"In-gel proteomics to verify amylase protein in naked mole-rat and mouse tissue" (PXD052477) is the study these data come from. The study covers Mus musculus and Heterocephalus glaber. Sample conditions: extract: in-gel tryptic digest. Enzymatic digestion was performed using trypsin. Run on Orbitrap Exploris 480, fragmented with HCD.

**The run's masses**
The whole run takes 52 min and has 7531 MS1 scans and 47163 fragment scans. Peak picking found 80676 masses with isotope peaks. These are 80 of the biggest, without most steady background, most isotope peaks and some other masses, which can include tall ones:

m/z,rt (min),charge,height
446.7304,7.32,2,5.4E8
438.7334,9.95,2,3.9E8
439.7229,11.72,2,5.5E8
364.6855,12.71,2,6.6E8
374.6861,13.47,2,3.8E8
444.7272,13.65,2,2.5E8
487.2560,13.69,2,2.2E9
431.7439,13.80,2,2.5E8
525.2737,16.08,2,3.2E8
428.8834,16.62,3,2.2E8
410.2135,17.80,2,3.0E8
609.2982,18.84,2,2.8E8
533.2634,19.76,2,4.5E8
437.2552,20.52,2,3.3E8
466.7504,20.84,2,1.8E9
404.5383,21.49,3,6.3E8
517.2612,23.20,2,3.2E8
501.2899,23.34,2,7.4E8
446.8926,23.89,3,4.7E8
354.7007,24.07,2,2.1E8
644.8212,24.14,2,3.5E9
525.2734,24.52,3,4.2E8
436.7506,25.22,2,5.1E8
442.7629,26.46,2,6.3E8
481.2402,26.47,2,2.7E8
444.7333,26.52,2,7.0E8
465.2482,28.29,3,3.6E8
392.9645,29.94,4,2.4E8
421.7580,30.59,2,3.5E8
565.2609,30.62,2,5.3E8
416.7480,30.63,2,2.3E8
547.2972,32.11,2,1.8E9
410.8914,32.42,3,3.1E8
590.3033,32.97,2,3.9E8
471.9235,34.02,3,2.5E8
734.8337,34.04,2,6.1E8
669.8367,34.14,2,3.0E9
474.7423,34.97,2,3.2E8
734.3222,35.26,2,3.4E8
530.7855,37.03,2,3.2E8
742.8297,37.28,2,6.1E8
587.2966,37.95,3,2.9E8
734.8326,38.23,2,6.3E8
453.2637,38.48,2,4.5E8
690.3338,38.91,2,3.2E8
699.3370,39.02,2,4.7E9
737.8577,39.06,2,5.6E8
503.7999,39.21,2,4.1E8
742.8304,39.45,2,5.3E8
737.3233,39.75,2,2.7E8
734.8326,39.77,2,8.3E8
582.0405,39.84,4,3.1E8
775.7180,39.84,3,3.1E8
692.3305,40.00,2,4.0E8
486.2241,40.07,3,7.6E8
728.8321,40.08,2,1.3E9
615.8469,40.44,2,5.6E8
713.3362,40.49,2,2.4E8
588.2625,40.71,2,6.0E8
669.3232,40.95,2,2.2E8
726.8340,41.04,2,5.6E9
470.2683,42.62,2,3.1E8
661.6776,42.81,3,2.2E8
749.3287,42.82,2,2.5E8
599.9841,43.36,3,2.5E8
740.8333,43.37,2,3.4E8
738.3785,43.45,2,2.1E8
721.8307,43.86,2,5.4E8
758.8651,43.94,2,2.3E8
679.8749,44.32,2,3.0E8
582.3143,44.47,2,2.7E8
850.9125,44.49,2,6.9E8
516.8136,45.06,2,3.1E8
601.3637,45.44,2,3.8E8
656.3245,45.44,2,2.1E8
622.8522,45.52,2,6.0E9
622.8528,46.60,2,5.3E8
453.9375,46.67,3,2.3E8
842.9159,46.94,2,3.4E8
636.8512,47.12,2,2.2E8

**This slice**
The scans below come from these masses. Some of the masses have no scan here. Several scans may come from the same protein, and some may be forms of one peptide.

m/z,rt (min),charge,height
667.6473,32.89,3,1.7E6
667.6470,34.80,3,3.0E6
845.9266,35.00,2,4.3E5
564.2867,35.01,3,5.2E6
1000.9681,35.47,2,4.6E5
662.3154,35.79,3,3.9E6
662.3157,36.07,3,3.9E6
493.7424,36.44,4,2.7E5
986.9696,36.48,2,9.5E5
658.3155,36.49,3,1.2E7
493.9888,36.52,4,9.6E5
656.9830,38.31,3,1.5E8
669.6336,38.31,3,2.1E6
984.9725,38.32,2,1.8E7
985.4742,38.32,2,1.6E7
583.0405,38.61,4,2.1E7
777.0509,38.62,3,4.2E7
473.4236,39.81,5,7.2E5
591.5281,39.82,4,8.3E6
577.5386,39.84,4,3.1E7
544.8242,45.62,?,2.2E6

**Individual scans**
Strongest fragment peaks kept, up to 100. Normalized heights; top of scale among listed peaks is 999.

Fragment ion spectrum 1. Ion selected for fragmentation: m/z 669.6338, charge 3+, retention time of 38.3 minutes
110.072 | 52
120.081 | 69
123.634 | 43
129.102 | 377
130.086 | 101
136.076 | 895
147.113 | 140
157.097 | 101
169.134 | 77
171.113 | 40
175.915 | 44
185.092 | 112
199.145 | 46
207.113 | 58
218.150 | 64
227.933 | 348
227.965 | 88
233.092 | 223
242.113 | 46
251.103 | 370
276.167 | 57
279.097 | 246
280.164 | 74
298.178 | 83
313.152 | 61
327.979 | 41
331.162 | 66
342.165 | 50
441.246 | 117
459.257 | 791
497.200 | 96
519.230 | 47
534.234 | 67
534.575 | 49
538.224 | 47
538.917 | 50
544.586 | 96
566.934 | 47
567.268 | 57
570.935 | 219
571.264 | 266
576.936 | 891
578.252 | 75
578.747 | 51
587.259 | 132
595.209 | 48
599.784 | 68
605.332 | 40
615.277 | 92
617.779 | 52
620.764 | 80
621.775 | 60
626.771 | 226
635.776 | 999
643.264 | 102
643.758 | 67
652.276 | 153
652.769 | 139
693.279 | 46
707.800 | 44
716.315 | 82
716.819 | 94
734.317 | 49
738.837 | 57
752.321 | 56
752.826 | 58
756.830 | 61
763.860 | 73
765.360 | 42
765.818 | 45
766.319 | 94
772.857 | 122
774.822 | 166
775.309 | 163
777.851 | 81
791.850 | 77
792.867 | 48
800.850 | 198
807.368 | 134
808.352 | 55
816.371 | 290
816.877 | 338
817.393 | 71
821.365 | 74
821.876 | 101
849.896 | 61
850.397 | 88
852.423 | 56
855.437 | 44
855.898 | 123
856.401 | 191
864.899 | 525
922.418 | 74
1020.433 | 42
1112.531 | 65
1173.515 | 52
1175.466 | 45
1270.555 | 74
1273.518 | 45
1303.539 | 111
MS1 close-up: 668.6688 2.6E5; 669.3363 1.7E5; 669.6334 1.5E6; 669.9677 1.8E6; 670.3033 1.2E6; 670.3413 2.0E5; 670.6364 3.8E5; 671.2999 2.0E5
Top hit: none found

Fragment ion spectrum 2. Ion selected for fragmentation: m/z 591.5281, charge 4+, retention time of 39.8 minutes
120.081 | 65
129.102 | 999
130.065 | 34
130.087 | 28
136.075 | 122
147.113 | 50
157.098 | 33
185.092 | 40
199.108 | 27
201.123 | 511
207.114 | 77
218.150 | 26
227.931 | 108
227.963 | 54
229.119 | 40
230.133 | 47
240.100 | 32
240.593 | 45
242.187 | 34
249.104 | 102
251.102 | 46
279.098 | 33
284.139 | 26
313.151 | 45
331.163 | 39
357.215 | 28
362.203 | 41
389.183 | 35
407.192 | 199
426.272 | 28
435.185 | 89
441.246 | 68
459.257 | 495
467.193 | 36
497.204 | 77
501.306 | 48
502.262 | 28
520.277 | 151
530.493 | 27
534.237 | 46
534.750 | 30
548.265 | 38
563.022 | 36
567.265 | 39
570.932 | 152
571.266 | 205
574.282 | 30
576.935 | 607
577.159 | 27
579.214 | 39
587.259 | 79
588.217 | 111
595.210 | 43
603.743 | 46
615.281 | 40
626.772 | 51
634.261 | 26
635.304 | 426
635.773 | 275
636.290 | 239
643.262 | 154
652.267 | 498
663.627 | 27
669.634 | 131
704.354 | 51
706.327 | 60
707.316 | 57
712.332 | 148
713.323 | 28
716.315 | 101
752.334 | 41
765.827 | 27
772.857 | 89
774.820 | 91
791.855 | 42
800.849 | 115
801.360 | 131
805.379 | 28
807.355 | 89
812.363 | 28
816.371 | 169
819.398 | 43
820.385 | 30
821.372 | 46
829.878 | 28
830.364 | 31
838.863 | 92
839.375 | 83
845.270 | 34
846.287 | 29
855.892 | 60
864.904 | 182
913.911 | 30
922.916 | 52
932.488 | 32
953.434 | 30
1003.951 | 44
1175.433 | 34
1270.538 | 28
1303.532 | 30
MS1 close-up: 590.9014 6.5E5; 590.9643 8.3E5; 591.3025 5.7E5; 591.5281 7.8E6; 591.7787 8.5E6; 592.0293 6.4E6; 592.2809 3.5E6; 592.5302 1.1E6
Top hit: DIKYDPSLKPWSASYDPGSAK with a calcium ion in place of two protons (+37.947 Da) (unlocalised), 0.90
Fragment assignments: 129.10 (y1-H2O); 130.09 (y1-NH3); 136.08 (Y immonium); 147.11 (y1); 157.10 (int(PS-CO)); 185.09 (int(PS)); 201.12 (a2); 218.15 (y2); 229.12 (b2); 230.13 (y5^2); 242.19 (int(IK)); 251.10 (int(SY)); 279.10 (int(YD)); 284.14 (int(PW)); 313.15 (int(PGSA)); 357.22 (b3); 362.20 (y4); 407.19 (int(KYD)); 426.27 (int(PSLK)); 441.25 (y5-H2O); 459.26 (y5); 467.19 (y9^2); 502.26 (b4-H2O); 520.28 (b4); 576.94 (y16^3); 595.21 (y6-NH3); 603.74 (y11^2); 615.28 (y17^3); 635.30 (b5); 643.26 (y12-H2O^2); 652.27 (y12^2); 669.63 (y18^3); 707.32 (y13-H2O^2); 712.33 (y19^3); 716.32 (y13^2); 772.86 (y14^2); 816.37 (y15^2); 819.40 (b7); 855.89 (y16-H2O^2); 864.90 (y16^2); 913.91 (y17-NH3^2); 932.49 (b8); 1003.95 (y18^2); 1303.53 (y12)

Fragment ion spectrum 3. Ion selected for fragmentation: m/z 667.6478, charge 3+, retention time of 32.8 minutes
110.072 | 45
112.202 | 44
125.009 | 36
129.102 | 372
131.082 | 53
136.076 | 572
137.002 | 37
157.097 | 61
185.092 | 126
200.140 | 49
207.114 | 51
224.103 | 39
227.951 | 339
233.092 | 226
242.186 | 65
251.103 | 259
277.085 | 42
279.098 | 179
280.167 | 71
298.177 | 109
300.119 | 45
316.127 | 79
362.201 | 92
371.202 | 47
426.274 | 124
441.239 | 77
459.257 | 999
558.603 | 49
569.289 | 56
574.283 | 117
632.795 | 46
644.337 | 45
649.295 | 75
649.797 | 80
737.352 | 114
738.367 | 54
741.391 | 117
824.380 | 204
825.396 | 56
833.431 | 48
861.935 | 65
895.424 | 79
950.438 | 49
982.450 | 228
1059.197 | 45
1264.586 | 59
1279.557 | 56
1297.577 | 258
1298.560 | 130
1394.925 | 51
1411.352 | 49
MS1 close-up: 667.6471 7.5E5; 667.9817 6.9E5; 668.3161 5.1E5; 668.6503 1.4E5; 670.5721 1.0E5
Top hit: YDPSLKPW[+31.9898]SASYDPGSAK, 0.90
Fragment assignments: 129.10 (y1-H2O); 136.08 (Y immonium); 157.10 (int(PS-CO)); 185.09 (int(PS)); 200.14 (y2-H2O); 242.19 (int(LK)); 251.10 (a2); 279.10 (b2); 280.17 (int(PSL-H2O)); 298.18 (int(PSL)); 300.12 (int(DPS)); 316.13 (int(PW[+31.9898])); 362.20 (y4); 426.27 (int(PSLK)); 441.24 (y5-H2O); 459.26 (y5); 574.28 (y6); 632.80 (b11^2); 649.30 (y12^2); 649.80 (y12^2 isotope); 737.35 (y7); 741.39 (int(PSLKPW[+31.9898])); 824.38 (y8); 861.94 (y16^2); 895.42 (y9); 982.45 (y10); 1264.59 (b11); 1279.56 (y12-H2O); 1297.58 (y12)

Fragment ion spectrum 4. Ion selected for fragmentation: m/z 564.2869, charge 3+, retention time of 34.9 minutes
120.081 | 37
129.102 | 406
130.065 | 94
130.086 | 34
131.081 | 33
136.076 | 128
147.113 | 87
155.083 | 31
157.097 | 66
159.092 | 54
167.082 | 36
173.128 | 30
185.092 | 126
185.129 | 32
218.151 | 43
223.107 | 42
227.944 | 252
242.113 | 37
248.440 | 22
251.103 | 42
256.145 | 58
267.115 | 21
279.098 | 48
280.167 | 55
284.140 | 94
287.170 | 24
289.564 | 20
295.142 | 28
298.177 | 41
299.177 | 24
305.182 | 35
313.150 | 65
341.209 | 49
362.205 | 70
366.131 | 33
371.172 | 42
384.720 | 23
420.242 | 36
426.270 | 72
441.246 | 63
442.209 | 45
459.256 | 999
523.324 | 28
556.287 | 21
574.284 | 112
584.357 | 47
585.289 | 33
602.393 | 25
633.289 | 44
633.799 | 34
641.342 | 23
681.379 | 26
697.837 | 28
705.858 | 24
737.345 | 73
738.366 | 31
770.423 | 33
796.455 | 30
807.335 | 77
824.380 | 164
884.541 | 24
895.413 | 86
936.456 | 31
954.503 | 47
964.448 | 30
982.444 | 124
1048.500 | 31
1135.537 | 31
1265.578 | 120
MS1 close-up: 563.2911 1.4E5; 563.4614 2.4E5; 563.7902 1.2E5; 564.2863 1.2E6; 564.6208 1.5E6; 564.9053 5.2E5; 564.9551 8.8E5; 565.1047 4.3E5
Relative to scan 3, the neutral mass is about 310.08 Da lighter. The peaks in common include scan 3's y4, y5, y6, y7, y8, y9 and y10. Shifted by that mass: scan 3's b11 to 954.50 (b9 here).
Top hit: PSLKPWSASYDPGSAK, 0.99
Fragment assignments: 129.10 (y1-H2O); 130.09 (y1-NH3); 136.08 (Y immonium); 147.11 (y1); 155.08 (int(PG)); 157.10 (a2); 159.09 (W immonium); 167.08 (b2-H2O); 185.09 (b2); 218.15 (y2); 223.11 (int(SY-CO)); 242.11 (int(PGS)); 251.10 (int(SY)); 256.15 (int(PW-CO)); 279.10 (int(YD)); 280.17 (b3-H2O); 284.14 (int(PW)); 287.17 (y3-H2O); 298.18 (b3); 305.18 (y3); 313.15 (int(PGSA)); 362.21 (y4); 366.13 (int(SYD)); 371.17 (int(PWS)); 426.27 (b4); 441.25 (y5-H2O); 442.21 (int(PWSA)); 459.26 (y5); 523.32 (b5); 574.28 (y6); 633.29 (y12^2); 737.35 (y7); 824.38 (y8); 895.41 (y9); 954.50 (b9); 964.45 (y10-H2O); 982.44 (y10); 1265.58 (y12)

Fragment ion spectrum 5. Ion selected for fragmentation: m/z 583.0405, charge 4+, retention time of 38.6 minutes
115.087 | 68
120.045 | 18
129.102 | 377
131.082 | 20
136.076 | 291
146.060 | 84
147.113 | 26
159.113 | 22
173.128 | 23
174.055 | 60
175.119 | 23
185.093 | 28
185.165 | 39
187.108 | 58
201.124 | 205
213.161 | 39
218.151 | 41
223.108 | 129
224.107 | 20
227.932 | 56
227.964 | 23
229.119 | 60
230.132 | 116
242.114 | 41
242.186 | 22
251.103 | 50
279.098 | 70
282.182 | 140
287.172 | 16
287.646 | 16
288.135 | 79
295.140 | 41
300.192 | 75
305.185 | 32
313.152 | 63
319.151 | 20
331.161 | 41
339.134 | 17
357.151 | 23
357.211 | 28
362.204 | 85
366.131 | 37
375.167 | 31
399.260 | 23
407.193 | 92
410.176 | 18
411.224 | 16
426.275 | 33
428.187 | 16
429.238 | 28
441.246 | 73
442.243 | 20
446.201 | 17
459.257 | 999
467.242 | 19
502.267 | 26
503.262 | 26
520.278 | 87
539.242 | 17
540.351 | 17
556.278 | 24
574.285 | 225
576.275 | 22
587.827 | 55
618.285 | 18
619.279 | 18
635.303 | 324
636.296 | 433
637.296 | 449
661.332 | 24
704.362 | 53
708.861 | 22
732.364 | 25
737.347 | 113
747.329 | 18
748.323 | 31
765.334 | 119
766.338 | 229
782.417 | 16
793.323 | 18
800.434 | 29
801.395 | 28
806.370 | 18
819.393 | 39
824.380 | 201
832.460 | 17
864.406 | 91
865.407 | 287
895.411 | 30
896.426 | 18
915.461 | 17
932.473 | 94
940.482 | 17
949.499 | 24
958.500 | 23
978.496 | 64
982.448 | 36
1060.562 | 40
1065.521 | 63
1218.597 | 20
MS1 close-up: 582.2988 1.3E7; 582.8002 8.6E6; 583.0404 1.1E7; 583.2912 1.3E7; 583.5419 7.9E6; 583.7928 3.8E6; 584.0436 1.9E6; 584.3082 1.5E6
Compared with scan 2, the neutral mass is about 33.95 Da lighter. Recurring here: scan 2's b5, b7, b8, y1, y2, y4, y5 and y5^2.
Top hit: DIKYDPSLKPW[+3.9949]SASYDPGSAK, 0.85
Fragment assignments: 129.10 (y1-H2O); 136.08 (Y immonium); 147.11 (y1); 185.09 (int(PS)); 201.12 (a2); 218.15 (y2); 223.11 (int(SY-CO)); 229.12 (b2); 230.13 (y5^2); 242.11 (int(PGS)); 242.19 (int(IK)); 251.10 (int(SY)); 279.10 (int(YD)); 287.17 (y3-H2O); 287.65 (y6^2); 288.14 (int(PW[+3.9949])); 305.19 (y3); 313.15 (int(PGSA)); 357.21 (b3); 362.20 (y4); 366.13 (int(SYD)); 375.17 (int(PW[+3.9949]S)); 407.19 (int(KYD)); 426.28 (int(PSLK)); 441.25 (y5-H2O); 446.20 (int(PW[+3.9949]SA)); 459.26 (y5); 502.27 (b4-H2O); 503.26 (int(KPW[+3.9949]S)); 520.28 (b4); 556.28 (y6-H2O); 574.29 (y6); 618.29 (b5-NH3); 635.30 (b5); 704.36 (a6); 708.86 (b12-H2O^2); 732.36 (b6); 737.35 (y7); 806.37 (y8-H2O); 819.39 (b7); 824.38 (y8); 895.41 (y9); 896.43 (y17-H2O^2); 932.47 (b8); 982.45 (y10); 1060.56 (b9)

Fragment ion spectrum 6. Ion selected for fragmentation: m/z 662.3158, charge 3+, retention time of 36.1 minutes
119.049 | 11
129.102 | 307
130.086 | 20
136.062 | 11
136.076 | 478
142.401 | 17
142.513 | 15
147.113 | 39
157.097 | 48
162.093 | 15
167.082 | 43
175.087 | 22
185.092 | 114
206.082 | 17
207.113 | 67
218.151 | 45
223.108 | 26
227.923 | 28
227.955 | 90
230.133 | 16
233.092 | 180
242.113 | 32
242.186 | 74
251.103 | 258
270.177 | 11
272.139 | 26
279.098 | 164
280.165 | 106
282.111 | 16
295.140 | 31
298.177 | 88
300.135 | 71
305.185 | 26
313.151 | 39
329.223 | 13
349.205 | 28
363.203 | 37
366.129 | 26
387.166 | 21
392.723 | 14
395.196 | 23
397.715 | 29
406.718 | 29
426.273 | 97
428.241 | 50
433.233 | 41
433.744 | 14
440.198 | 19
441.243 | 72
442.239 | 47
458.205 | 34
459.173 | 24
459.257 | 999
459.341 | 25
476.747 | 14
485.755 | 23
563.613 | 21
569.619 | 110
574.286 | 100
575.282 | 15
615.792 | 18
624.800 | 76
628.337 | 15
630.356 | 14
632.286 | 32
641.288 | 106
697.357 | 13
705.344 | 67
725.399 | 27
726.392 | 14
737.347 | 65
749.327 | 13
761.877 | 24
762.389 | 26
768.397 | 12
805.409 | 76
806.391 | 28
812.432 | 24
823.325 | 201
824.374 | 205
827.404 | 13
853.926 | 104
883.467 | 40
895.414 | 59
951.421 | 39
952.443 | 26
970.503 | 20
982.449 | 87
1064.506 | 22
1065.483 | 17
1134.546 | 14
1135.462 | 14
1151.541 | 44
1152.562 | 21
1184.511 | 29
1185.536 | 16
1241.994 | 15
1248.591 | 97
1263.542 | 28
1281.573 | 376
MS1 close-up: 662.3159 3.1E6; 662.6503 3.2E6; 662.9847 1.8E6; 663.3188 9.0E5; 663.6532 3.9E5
Against scan 3, this peptide measures about 16.00 Da lighter. Shared peaks include that scan's b2, y5, y6, y7, y8, y9 and y10. Shifted by that mass, divided by the ion's charge: that scan's b11 to 1248.59, b11^2 to 624.80, y12 to 1281.57, y12^2 to 641.29, y16^2 to 853.93.
Top hit: YDPSLKPW[+15.9949]SASYDPGSAK, 0.90
Fragment assignments: 129.10 (y1-H2O); 130.09 (y1-NH3); 136.08 (Y immonium); 147.11 (y1); 157.10 (int(PS-CO)); 167.08 (int(PS-H2O)); 185.09 (int(PS)); 218.15 (y2); 230.13 (y5^2); 242.11 (int(PGS)); 242.19 (int(LK)); 251.10 (a2); 272.14 (int(PW[+15.9949]-CO)); 279.10 (b2); 280.17 (int(PSL-H2O)); 298.18 (int(PSL)); 300.14 (int(PW[+15.9949])); 305.19 (y3); 313.15 (int(PGSA)); 366.13 (int(SYD)); 387.17 (int(PW[+15.9949]S)); 426.27 (int(PSLK)); 441.24 (y5-H2O); 458.21 (int(PW[+15.9949]SA)); 459.26 (y5); 569.62 (y16^3); 574.29 (y6); 615.79 (b11-H2O^2); 624.80 (b11^2); 632.29 (y12-H2O^2); 641.29 (y12^2); 705.34 (y13^2); 725.40 (int(PSLKPW[+15.9949])); 737.35 (y7); 761.88 (y14^2); 805.41 (y15^2); 824.37 (y8); 853.93 (y16^2); 895.41 (y9); 982.45 (y10); 1184.51 (y11); 1248.59 (b11); 1281.57 (y12)

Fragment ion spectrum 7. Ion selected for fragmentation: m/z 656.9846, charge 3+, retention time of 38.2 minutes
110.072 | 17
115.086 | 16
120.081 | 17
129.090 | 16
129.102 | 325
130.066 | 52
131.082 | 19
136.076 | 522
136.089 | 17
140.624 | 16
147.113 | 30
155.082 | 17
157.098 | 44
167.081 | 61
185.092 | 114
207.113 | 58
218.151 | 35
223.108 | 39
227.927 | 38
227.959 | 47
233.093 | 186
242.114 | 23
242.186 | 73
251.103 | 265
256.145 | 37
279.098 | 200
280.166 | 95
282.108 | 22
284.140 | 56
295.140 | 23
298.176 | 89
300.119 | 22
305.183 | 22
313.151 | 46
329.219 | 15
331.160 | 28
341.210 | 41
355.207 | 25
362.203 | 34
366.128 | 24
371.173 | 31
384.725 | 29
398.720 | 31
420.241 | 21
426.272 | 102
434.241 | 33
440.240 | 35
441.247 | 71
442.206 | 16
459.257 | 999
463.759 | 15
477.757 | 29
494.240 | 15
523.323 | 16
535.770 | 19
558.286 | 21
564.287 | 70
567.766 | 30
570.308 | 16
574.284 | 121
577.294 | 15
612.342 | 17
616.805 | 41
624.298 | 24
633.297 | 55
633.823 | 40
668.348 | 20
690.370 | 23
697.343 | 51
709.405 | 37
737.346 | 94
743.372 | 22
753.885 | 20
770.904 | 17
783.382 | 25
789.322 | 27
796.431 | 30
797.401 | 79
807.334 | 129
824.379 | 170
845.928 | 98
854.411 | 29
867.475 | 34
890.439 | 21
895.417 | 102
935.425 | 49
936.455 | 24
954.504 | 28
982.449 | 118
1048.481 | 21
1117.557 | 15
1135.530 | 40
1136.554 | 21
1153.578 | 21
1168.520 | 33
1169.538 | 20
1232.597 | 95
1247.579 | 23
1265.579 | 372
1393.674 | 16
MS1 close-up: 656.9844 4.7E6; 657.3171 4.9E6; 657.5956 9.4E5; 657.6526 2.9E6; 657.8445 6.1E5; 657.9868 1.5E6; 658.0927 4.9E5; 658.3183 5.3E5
Against scan 6, the neutral mass is about 15.99 Da lighter. Shared peaks include that scan's y2, y3, y5, y6, y7, y8, y9 and y10. Shifted by that mass, divided by the ion's charge: that scan's b11 to 1232.60, b11^2 to 616.81, y11 to 1168.52, y12 to 1265.58, y12^2 to 633.30.
Top hit: YDPSLKPWSASYDPGSAK, 0.99
Fragment assignments: 129.10 (y1-H2O); 136.08 (Y immonium); 147.11 (y1); 155.08 (int(PG)); 157.10 (int(PS-CO)); 167.08 (int(PS-H2O)); 185.09 (int(PS)); 218.15 (y2); 242.11 (int(PGS)); 242.19 (int(LK)); 251.10 (a2); 256.15 (int(PW-CO)); 279.10 (b2); 280.17 (int(PSL-H2O)); 282.11 (int(DPS-H2O)); 284.14 (int(PW)); 298.18 (int(PSL)); 300.12 (int(DPS)); 305.18 (y3); 313.15 (int(PGSA)); 329.22 (int(SLK)); 362.20 (y4); 366.13 (int(SYD)); 371.17 (int(PWS)); 426.27 (int(PSLK)); 441.25 (y5-H2O); 442.21 (int(PWSA)); 459.26 (y5); 523.32 (int(PSLKP)); 564.29 (y16^3); 574.28 (y6); 616.81 (b11^2); 633.30 (y12^2); 697.34 (y13^2); 709.41 (int(PSLKPW)); 737.35 (y7); 753.89 (y14^2); 797.40 (y15^2); 824.38 (y8); 845.93 (y16^2); 895.42 (y9); 982.45 (y10); 1168.52 (y11); 1232.60 (b11); 1247.58 (y12-H2O); 1265.58 (y12); 1393.67 (y13)

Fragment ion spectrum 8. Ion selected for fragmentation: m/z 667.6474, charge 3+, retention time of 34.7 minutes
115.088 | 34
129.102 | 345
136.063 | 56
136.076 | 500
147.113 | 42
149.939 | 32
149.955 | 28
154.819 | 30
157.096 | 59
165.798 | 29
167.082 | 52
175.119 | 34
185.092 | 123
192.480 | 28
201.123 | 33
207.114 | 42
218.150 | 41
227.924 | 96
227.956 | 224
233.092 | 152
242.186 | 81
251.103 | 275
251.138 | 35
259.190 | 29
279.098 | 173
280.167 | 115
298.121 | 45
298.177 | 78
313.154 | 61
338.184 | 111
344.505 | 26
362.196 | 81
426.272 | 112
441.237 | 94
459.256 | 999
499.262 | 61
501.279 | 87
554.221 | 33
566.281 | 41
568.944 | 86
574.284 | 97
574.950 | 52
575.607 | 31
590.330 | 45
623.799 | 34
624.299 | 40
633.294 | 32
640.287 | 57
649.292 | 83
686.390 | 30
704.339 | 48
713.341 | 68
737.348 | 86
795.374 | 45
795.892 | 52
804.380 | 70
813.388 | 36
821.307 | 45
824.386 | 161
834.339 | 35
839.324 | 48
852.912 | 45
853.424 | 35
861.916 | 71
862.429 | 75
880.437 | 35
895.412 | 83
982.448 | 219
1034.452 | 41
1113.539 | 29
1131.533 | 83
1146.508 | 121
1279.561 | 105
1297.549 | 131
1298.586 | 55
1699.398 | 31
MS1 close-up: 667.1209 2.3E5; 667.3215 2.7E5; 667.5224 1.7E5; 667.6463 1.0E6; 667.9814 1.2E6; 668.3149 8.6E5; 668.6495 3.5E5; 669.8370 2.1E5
Same precursor as scan 3, but 2 min later. Shared peaks include scan 3's y6, y7, y8, y9, y10, y12, y12^2 and y16^2.
Top hit: YDPSLKPW[+31.9898]SASYDPGSAK, 0.90
Fragment assignments: 129.10 (y1-H2O); 136.08 (Y immonium); 147.11 (y1); 157.10 (int(PS-CO)); 167.08 (int(PS-H2O)); 185.09 (int(PS)); 201.12 (y2-NH3); 218.15 (y2); 242.19 (int(LK)); 251.10 (a2); 279.10 (b2); 280.17 (int(PSL-H2O)); 298.18 (int(PSL)); 426.27 (int(PSLK)); 441.24 (y5-H2O); 459.26 (y5); 574.28 (y6); 574.95 (y16^3); 623.80 (b11-H2O^2); 624.30 (b11-H2O^2 isotope); 640.29 (y12-H2O^2); 649.29 (y12^2); 704.34 (y13-H2O^2); 713.34 (y13^2); 737.35 (y7); 804.38 (y15-H2O^2); 813.39 (y15^2); 824.39 (y8); 852.91 (y16-H2O^2); 861.92 (y16^2); 895.41 (y9); 982.45 (y10); 1279.56 (y12-H2O); 1297.55 (y12)

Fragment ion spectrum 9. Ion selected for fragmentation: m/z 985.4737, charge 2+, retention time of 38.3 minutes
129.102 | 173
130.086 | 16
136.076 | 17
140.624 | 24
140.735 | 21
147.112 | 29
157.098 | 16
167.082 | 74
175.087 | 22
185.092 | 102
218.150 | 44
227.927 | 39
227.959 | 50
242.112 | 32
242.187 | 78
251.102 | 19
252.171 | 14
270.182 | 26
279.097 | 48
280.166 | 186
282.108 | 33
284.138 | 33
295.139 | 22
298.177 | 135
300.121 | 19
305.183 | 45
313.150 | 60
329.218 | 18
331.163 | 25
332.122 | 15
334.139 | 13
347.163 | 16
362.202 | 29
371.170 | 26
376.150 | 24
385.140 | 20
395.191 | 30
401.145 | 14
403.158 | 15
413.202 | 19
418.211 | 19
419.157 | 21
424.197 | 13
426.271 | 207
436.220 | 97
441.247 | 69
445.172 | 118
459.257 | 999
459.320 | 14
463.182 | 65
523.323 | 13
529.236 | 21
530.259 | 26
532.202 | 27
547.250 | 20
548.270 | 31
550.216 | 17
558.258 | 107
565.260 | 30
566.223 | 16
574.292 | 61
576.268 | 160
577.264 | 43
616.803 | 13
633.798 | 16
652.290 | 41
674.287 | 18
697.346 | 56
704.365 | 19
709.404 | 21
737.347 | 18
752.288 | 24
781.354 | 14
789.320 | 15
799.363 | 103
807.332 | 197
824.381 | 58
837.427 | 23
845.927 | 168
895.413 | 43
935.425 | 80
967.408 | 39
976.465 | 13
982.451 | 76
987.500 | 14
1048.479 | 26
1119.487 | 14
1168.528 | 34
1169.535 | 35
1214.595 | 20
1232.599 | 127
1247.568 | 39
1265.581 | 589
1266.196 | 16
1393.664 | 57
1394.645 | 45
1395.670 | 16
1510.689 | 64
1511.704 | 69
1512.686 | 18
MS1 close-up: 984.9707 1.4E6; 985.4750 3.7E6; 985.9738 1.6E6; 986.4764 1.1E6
Top hit: YDPSLKPWSASYDPGSAK via the M+1 peak, 0.99
Fragment assignments: 129.10 (y1-H2O); 130.09 (y1-NH3); 136.08 (Y immonium); 147.11 (y1); 157.10 (int(PS-CO)); 167.08 (int(PS-H2O)); 185.09 (int(PS)); 218.15 (y2); 242.11 (int(PGS)); 242.19 (int(LK)); 251.10 (a2); 279.10 (b2); 280.17 (int(PSL-H2O)); 282.11 (int(DPS-H2O)); 284.14 (int(PW)); 298.18 (int(PSL)); 300.12 (int(DPS)); 305.18 (y3); 313.15 (int(PGSA)); 329.22 (int(SLK)); 362.20 (y4); 371.17 (int(PWS)); 376.15 (b3); 413.20 (int(DPSL)); 426.27 (int(PSLK)); 441.25 (y5-H2O); 445.17 (b4-H2O); 459.26 (y5); 463.18 (b4); 523.32 (int(PSLKP)); 548.27 (a5); 558.26 (b5-H2O); 574.29 (y6); 576.27 (b5); 616.80 (b11^2); 697.35 (y13^2); 704.37 (b6); 709.40 (int(PSLKPW)); 737.35 (y7); 824.38 (y8); 845.93 (y16^2); 895.41 (y9); 976.47 (precursor-NH3^2); 982.45 (y10); 987.50 (b8); 1168.53 (y11); 1169.54 (y11 isotope); 1214.60 (b11-H2O); 1232.60 (b11); 1247.57 (y12-H2O); 1265.58 (y12); 1393.66 (y13); 1395.67 (b12); 1510.69 (b13); 1511.70 (b13 isotope)

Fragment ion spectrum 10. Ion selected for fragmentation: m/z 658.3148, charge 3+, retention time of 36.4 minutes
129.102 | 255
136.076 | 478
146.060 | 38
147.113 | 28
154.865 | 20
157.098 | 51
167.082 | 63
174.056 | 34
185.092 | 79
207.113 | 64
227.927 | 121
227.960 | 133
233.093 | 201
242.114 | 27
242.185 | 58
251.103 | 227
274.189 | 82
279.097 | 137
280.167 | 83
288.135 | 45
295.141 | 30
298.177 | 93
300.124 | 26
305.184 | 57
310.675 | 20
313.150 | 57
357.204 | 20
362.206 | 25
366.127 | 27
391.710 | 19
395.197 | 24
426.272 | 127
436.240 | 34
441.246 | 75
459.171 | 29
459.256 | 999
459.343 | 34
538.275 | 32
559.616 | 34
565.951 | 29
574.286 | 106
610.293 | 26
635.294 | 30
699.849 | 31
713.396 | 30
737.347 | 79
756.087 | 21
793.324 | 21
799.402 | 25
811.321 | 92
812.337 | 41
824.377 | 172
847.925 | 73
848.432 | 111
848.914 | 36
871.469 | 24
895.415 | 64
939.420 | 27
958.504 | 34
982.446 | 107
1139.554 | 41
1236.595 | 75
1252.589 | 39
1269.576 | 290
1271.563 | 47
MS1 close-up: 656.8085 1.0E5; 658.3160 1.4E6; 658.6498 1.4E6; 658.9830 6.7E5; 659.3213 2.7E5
Compared with scan 7, this peptide measures about 3.99 Da heavier. The peaks in common include scan 7's y3, y4, y5, y6, y7, y8, y9 and y10. Shifted by that mass, divided by the ion's charge: that scan's b11 to 1236.60, y12 to 1269.58, y12^2 to 635.29, y15^2 to 799.40, y16^2 to 847.93.
Top hit: YDPSLKPW[+3.9949]SASYDPGSAK, 0.90
Fragment assignments: 129.10 (y1-H2O); 136.08 (Y immonium); 147.11 (y1); 157.10 (int(PS-CO)); 167.08 (int(PS-H2O)); 185.09 (int(PS)); 242.11 (int(PGS)); 242.19 (int(LK)); 251.10 (a2); 279.10 (b2); 280.17 (int(PSL-H2O)); 288.14 (int(PW[+3.9949])); 298.18 (int(PSL)); 305.18 (y3); 313.15 (int(PGSA)); 362.21 (y4); 366.13 (int(SYD)); 426.27 (int(PSLK)); 441.25 (y5-H2O); 459.26 (y5); 574.29 (y6); 610.29 (b11-NH3^2); 635.29 (y12^2); 713.40 (int(PSLKPW[+3.9949])); 737.35 (y7); 799.40 (y15^2); 824.38 (y8); 847.93 (y16^2); 848.43 (y16^2 isotope); 895.42 (y9); 982.45 (y10); 1236.60 (b11); 1269.58 (y12)

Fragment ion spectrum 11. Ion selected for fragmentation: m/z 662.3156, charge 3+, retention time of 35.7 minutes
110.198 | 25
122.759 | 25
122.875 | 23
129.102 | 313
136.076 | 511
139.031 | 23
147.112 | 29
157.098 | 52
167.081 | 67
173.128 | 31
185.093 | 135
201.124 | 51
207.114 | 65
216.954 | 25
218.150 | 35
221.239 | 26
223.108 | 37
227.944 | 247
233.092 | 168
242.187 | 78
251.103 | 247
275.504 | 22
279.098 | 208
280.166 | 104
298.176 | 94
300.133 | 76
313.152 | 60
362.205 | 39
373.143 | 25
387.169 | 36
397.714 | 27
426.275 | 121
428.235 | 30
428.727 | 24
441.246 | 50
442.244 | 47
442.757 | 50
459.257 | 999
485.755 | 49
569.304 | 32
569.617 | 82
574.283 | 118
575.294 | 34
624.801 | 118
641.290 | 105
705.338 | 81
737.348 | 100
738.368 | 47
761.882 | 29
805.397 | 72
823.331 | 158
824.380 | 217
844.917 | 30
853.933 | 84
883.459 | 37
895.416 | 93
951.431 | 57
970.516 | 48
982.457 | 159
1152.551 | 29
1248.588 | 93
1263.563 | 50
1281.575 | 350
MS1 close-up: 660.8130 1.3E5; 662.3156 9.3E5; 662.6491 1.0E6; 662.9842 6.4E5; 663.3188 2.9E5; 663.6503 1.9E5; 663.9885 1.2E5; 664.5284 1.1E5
The same precursor as scan 6 and at about the same time. Recurring here: that scan's y10, y12, y12^2, y13^2, y14^2, y15^2, y16^2 and y16^3.
Top hit: YDPSLKPW[+15.9949]SASYDPGSAK, 0.70
Fragment assignments: 129.10 (y1-H2O); 136.08 (Y immonium); 147.11 (y1); 157.10 (int(PS-CO)); 167.08 (int(PS-H2O)); 185.09 (int(PS)); 201.12 (y2-NH3); 218.15 (y2); 242.19 (int(LK)); 251.10 (a2); 279.10 (b2); 280.17 (int(PSL-H2O)); 298.18 (int(PSL)); 300.13 (int(PW[+15.9949])); 313.15 (int(PGSA)); 362.21 (y4); 387.17 (int(PW[+15.9949]S)); 426.28 (int(PSLK)); 441.25 (y5-H2O); 459.26 (y5); 569.62 (y16^3); 574.28 (y6); 624.80 (b11^2); 641.29 (y12^2); 705.34 (y13^2); 737.35 (y7); 761.88 (y14^2); 805.40 (y15^2); 824.38 (y8); 844.92 (y16-H2O^2); 853.93 (y16^2); 895.42 (y9); 982.46 (y10); 1248.59 (b11); 1263.56 (y12-H2O); 1281.58 (y12)

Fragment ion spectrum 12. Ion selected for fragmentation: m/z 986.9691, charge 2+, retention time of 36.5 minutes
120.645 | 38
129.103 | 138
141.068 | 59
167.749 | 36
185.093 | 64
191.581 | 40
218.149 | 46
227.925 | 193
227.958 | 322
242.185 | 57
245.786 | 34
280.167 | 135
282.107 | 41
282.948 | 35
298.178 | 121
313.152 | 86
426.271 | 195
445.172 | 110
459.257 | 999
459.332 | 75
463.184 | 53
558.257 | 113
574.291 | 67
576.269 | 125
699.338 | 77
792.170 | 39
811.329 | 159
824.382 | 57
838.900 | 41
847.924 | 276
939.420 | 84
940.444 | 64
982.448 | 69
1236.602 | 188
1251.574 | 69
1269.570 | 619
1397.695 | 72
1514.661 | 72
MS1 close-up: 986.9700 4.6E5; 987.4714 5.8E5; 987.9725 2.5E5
Same neutral mass as scan 10, in a different charge state and at about the same time. Shared peaks include scan 10's b11, y5, y6, y8, y10, y12 and y16^2.
Top hit: YDPSLKPW[+3.9949]SASYDPGSAK, 0.90
Fragment assignments: 129.10 (y1-H2O); 185.09 (int(PS)); 218.15 (y2); 242.19 (int(LK)); 280.17 (int(PSL-H2O)); 298.18 (int(PSL)); 313.15 (int(PGSA)); 426.27 (int(PSLK)); 445.17 (b4-H2O); 459.26 (y5); 463.18 (b4); 558.26 (b5-H2O); 574.29 (y6); 576.27 (b5); 699.34 (y13^2); 824.38 (y8); 847.92 (y16^2); 982.45 (y10); 1236.60 (b11); 1251.57 (y12-H2O); 1269.57 (y12); 1397.70 (y13); 1514.66 (b13)

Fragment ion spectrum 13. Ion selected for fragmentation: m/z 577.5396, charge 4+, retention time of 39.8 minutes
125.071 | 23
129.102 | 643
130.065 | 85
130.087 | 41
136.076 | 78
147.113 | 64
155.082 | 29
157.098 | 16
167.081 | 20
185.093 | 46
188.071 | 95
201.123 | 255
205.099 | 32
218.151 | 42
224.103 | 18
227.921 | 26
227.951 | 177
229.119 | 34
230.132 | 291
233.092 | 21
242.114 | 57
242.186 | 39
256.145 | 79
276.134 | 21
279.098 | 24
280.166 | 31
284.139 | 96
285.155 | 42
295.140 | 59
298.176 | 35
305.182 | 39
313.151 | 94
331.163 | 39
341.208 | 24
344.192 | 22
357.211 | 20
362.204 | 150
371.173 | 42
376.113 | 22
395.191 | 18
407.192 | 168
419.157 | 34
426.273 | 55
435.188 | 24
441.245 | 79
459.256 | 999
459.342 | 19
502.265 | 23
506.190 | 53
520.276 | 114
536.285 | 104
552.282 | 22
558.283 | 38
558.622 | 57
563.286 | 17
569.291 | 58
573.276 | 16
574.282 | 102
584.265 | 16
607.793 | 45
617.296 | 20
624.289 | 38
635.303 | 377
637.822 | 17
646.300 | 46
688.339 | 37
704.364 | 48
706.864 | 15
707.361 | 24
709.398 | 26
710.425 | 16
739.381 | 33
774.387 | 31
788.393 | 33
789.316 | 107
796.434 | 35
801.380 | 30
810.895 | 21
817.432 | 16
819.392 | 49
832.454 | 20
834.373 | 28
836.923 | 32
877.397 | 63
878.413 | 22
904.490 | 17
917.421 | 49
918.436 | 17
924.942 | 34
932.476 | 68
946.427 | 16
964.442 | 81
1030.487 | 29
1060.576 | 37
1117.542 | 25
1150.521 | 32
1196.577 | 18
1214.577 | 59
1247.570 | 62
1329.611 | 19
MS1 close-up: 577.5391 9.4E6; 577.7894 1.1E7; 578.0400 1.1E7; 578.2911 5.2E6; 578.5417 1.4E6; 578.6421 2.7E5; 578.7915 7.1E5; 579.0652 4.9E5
Against scan 5, this peptide measures about 22.00 Da lighter. Shared peaks include that scan's b9, y1, y2, y3, y4, y5, y5^2 and y6.
Top hit: DIKYDPSLKPWS[-18.0106]ASYDPGSAK, 0.50; else DIKYDPSLKPWSAS[-18.0106]YDPGSAK, 0.35
Too few site-determining ions to place the modification firmly.
Fragment assignments (top candidate): 129.10 (y1-H2O); 130.09 (y1-NH3); 136.08 (Y immonium); 147.11 (y1); 155.08 (int(PG)); 157.10 (int(PS-CO)); 167.08 (int(PS-H2O)); 185.09 (int(PS)); 201.12 (a2); 218.15 (y2); 224.10 (int(PGS-H2O)); 229.12 (b2); 230.13 (y5^2); 242.11 (int(PGS)); 242.19 (int(IK)); 256.15 (int(PW-CO)); 279.10 (int(YD)); 280.17 (int(PSL-H2O)); 284.14 (int(PW)); 298.18 (int(PSL)); 305.18 (y3); 313.15 (int(PGSA)); 344.19 (y4-H2O); 357.21 (b3); 362.20 (y4); 407.19 (int(KYD)); 426.27 (int(PSLK)); 441.25 (y5-H2O); 459.26 (y5); 502.27 (b4-H2O); 520.28 (b4); 558.28 (y16^3); 558.62 (y16^3 isotope); 573.28 (precursor-NH3^4); 574.28 (y6); 617.30 (b5-H2O); 624.29 (y12^2); 635.30 (b5); 688.34 (y13^2); 706.86 (b12^2); 707.36 (b12^2 isotope); 788.39 (y15^2); 801.38 (b7-H2O); 819.39 (b7); 836.92 (y16^2); 877.40 (y9-H2O); 924.94 (b16^2); 932.48 (b8); 946.43 (y10-H2O); 964.44 (y10); 1060.58 (b9); 1150.52 (y11); 1247.57 (y12)

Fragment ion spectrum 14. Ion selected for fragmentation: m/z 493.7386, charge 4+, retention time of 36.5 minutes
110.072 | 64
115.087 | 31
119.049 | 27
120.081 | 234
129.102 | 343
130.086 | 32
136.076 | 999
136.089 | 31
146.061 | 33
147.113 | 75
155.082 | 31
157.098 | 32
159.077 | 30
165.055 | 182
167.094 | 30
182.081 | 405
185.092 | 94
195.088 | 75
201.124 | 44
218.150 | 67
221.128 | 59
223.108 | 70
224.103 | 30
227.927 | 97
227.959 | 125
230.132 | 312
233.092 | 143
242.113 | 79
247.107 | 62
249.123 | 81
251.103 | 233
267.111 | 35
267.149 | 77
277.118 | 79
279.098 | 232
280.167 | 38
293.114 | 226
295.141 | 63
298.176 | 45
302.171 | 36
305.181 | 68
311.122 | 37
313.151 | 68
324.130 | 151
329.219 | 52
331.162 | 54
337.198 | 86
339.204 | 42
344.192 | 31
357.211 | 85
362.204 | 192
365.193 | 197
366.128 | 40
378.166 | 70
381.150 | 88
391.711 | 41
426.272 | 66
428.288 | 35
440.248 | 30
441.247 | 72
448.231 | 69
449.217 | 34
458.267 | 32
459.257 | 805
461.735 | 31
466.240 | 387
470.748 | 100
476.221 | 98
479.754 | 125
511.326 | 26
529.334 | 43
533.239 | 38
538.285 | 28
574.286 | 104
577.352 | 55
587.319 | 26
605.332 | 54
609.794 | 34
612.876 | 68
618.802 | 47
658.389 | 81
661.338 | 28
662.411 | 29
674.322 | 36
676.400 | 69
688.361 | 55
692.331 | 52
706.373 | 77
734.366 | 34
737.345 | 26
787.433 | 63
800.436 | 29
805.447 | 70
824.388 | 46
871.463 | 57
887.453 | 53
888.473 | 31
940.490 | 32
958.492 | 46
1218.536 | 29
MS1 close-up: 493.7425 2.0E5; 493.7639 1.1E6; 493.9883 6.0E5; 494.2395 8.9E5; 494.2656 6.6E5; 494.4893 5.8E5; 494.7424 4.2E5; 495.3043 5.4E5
Top hit: YDPSLKPWSASYDPGSAK via the M+3 peak, 0.90
Fragment assignments: 129.10 (y1-H2O); 130.09 (y1-NH3); 136.08 (Y immonium); 147.11 (y1); 201.12 (y2-NH3); 218.15 (y2); 221.13 (y5-H2O^2); 224.10 (int(PGS-H2O)); 230.13 (y5^2); 242.11 (int(PGS)); 251.10 (a2); 279.10 (b2); 280.17 (int(PSL-H2O)); 298.18 (int(PSL)); 305.18 (y3); 313.15 (int(PGSA)); 329.22 (int(SLK)); 344.19 (y4-H2O); 362.20 (y4); 366.13 (int(SYD)); 426.27 (int(PSLK)); 441.25 (y5-H2O); 459.26 (y5); 574.29 (y6); 737.35 (y7)

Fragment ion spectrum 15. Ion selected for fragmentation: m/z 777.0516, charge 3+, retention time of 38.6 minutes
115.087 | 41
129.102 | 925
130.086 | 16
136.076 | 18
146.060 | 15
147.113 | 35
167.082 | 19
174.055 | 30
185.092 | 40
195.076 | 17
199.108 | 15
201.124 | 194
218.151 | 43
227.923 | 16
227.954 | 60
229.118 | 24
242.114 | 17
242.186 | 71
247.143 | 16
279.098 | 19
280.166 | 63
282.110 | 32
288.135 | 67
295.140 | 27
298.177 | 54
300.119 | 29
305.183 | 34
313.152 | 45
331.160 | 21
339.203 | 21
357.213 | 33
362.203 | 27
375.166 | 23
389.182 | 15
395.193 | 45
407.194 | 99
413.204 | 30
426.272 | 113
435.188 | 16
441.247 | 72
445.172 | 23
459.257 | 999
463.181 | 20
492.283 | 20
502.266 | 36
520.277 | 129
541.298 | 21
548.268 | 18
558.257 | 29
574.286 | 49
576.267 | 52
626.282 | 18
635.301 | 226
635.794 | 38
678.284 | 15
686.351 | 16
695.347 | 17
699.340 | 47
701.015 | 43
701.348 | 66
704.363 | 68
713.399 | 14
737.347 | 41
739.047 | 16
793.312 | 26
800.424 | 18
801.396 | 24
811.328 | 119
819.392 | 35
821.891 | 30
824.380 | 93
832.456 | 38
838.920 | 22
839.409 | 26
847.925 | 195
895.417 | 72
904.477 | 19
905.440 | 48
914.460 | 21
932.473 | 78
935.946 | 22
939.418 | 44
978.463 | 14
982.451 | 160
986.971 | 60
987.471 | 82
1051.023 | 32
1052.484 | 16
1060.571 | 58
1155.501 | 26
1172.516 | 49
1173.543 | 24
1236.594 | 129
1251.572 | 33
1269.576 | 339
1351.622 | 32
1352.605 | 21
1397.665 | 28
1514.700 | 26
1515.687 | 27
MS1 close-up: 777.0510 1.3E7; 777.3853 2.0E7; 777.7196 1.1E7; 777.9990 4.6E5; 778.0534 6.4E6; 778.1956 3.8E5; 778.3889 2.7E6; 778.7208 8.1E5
The same neutral mass as scan 5, in a different charge state and at about the same time. The peaks in common include that scan's y3, y4, y5, y6, y7, y8, y9 and y10.
Top hit: DIKYDPSLKPW[+3.9949]SASYDPGSAK, 0.90
Fragment assignments: 129.10 (y1-H2O); 130.09 (y1-NH3); 136.08 (Y immonium); 147.11 (y1); 167.08 (int(PS-H2O)); 185.09 (int(PS)); 201.12 (a2); 218.15 (y2); 229.12 (b2); 242.11 (int(PGS)); 242.19 (int(IK)); 279.10 (int(YD)); 280.17 (int(PSL-H2O)); 282.11 (int(DPS-H2O)); 288.14 (int(PW[+3.9949])); 298.18 (int(PSL)); 300.12 (int(DPS)); 305.18 (y3); 313.15 (int(PGSA)); 339.20 (b3-H2O); 357.21 (b3); 362.20 (y4); 375.17 (int(PW[+3.9949]S)); 407.19 (int(KYD)); 413.20 (int(DPSL)); 426.27 (int(PSLK)); 441.25 (y5-H2O); 459.26 (y5); 463.18 (int(YDPS)); 492.28 (a4); 502.27 (b4-H2O); 520.28 (b4); 574.29 (y6); 626.28 (y12-H2O^2); 635.30 (b5); 699.34 (y13^2); 701.02 (y19^3); 701.35 (y19^3 isotope); 713.40 (int(PSLKPW[+3.9949])); 737.35 (y7); 819.39 (b7); 824.38 (y8); 838.92 (y16-H2O^2); 839.41 (y16-NH3^2); 847.93 (y16^2); 895.42 (y9); 904.48 (a8); 905.44 (y17^2); 914.46 (b8-H2O); 932.47 (b8); 935.95 (b16^2); 978.46 (y18-NH3^2); 982.45 (y10); 986.97 (y18^2); 987.47 (y18^2 isotope); 1051.02 (y19^2); 1060.57 (b9); 1155.50 (y11-NH3); 1172.52 (y11); 1251.57 (y12-H2O); 1269.58 (y12); 1397.67 (y13)

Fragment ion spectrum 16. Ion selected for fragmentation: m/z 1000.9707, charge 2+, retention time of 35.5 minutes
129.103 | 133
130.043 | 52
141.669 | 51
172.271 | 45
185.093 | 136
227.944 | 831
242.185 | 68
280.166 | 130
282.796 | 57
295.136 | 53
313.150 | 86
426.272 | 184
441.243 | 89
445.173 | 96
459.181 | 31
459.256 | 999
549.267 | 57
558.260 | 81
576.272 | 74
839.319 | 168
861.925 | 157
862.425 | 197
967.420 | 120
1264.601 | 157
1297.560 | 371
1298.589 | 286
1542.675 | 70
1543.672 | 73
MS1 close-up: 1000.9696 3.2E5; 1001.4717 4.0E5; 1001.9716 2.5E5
Top hit: YDPSLKPW[+31.9898]SASYDPGSAK, 0.35
Fragment assignments: 129.10 (y1-H2O); 185.09 (int(PS)); 242.19 (int(LK)); 313.15 (int(PGSA)); 426.27 (int(PSLK)); 441.24 (y5-H2O); 445.17 (b4-H2O); 459.26 (y5); 558.26 (b5-H2O); 576.27 (b5); 861.93 (y16^2); 862.43 (y16^2 isotope); 1264.60 (b11); 1297.56 (y12); 1542.68 (b13); 1543.67 (b13 isotope)

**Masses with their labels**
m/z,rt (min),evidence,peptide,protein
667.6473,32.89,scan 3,YDPSLKPW[+31.9898]SASYDPGSAK,CA3
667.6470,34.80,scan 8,YDPSLKPW[+31.9898]SASYDPGSAK,CA3
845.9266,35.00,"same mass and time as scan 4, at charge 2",PSLKPWSASYDPGSAK,CA3
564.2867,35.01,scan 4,PSLKPWSASYDPGSAK,CA3
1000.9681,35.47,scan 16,YDPSLKPW[+31.9898]SASYDPGSAK (only a guess),"CA3, if the peptide is right"
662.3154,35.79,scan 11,YDPSLKPW[+15.9949]SASYDPGSAK (uncertain),"CA3, if the peptide is right"
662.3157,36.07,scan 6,YDPSLKPW[+15.9949]SASYDPGSAK,CA3
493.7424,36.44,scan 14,YDPSLKPWSASYDPGSAK via the M+3 peak,CA3
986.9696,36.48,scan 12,YDPSLKPW[+3.9949]SASYDPGSAK,CA3
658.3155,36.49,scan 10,YDPSLKPW[+3.9949]SASYDPGSAK,CA3
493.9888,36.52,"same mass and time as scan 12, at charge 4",YDPSLKPW[+3.9949]SASYDPGSAK,CA3
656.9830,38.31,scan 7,YDPSLKPWSASYDPGSAK,CA3
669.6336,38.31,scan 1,unknown,-
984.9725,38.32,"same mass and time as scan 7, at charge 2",YDPSLKPWSASYDPGSAK,CA3
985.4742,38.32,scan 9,YDPSLKPWSASYDPGSAK via the M+1 peak,CA3
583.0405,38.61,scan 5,DIKYDPSLKPW[+3.9949]SASYDPGSAK,CA3
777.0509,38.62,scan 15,DIKYDPSLKPW[+3.9949]SASYDPGSAK,CA3
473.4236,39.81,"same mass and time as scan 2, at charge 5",DIKYDPSLKPWSASYDPGSAK + a calcium ion in place of two protons (+37.947 Da) (site open),CA3
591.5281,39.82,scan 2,DIKYDPSLKPWSASYDPGSAK + a calcium ion in place of two protons (+37.947 Da) (site open),CA3
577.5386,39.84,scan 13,DIKYDPSLKPWS[-18.0106]ASYDPGSAK (site uncertain),CA3
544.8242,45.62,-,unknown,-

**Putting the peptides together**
- Scans 2, 3, 4, 5, 6, 7, 8, 9, 10, 12, 13, 14 and 15: 3 peptides of Carbonic anhydrase (CA3, A0A0P6IYI5, Heterocephalus glaber). These scans cover residues 72-92 of its 295 residues. Scans 11 and 16 may belong here too.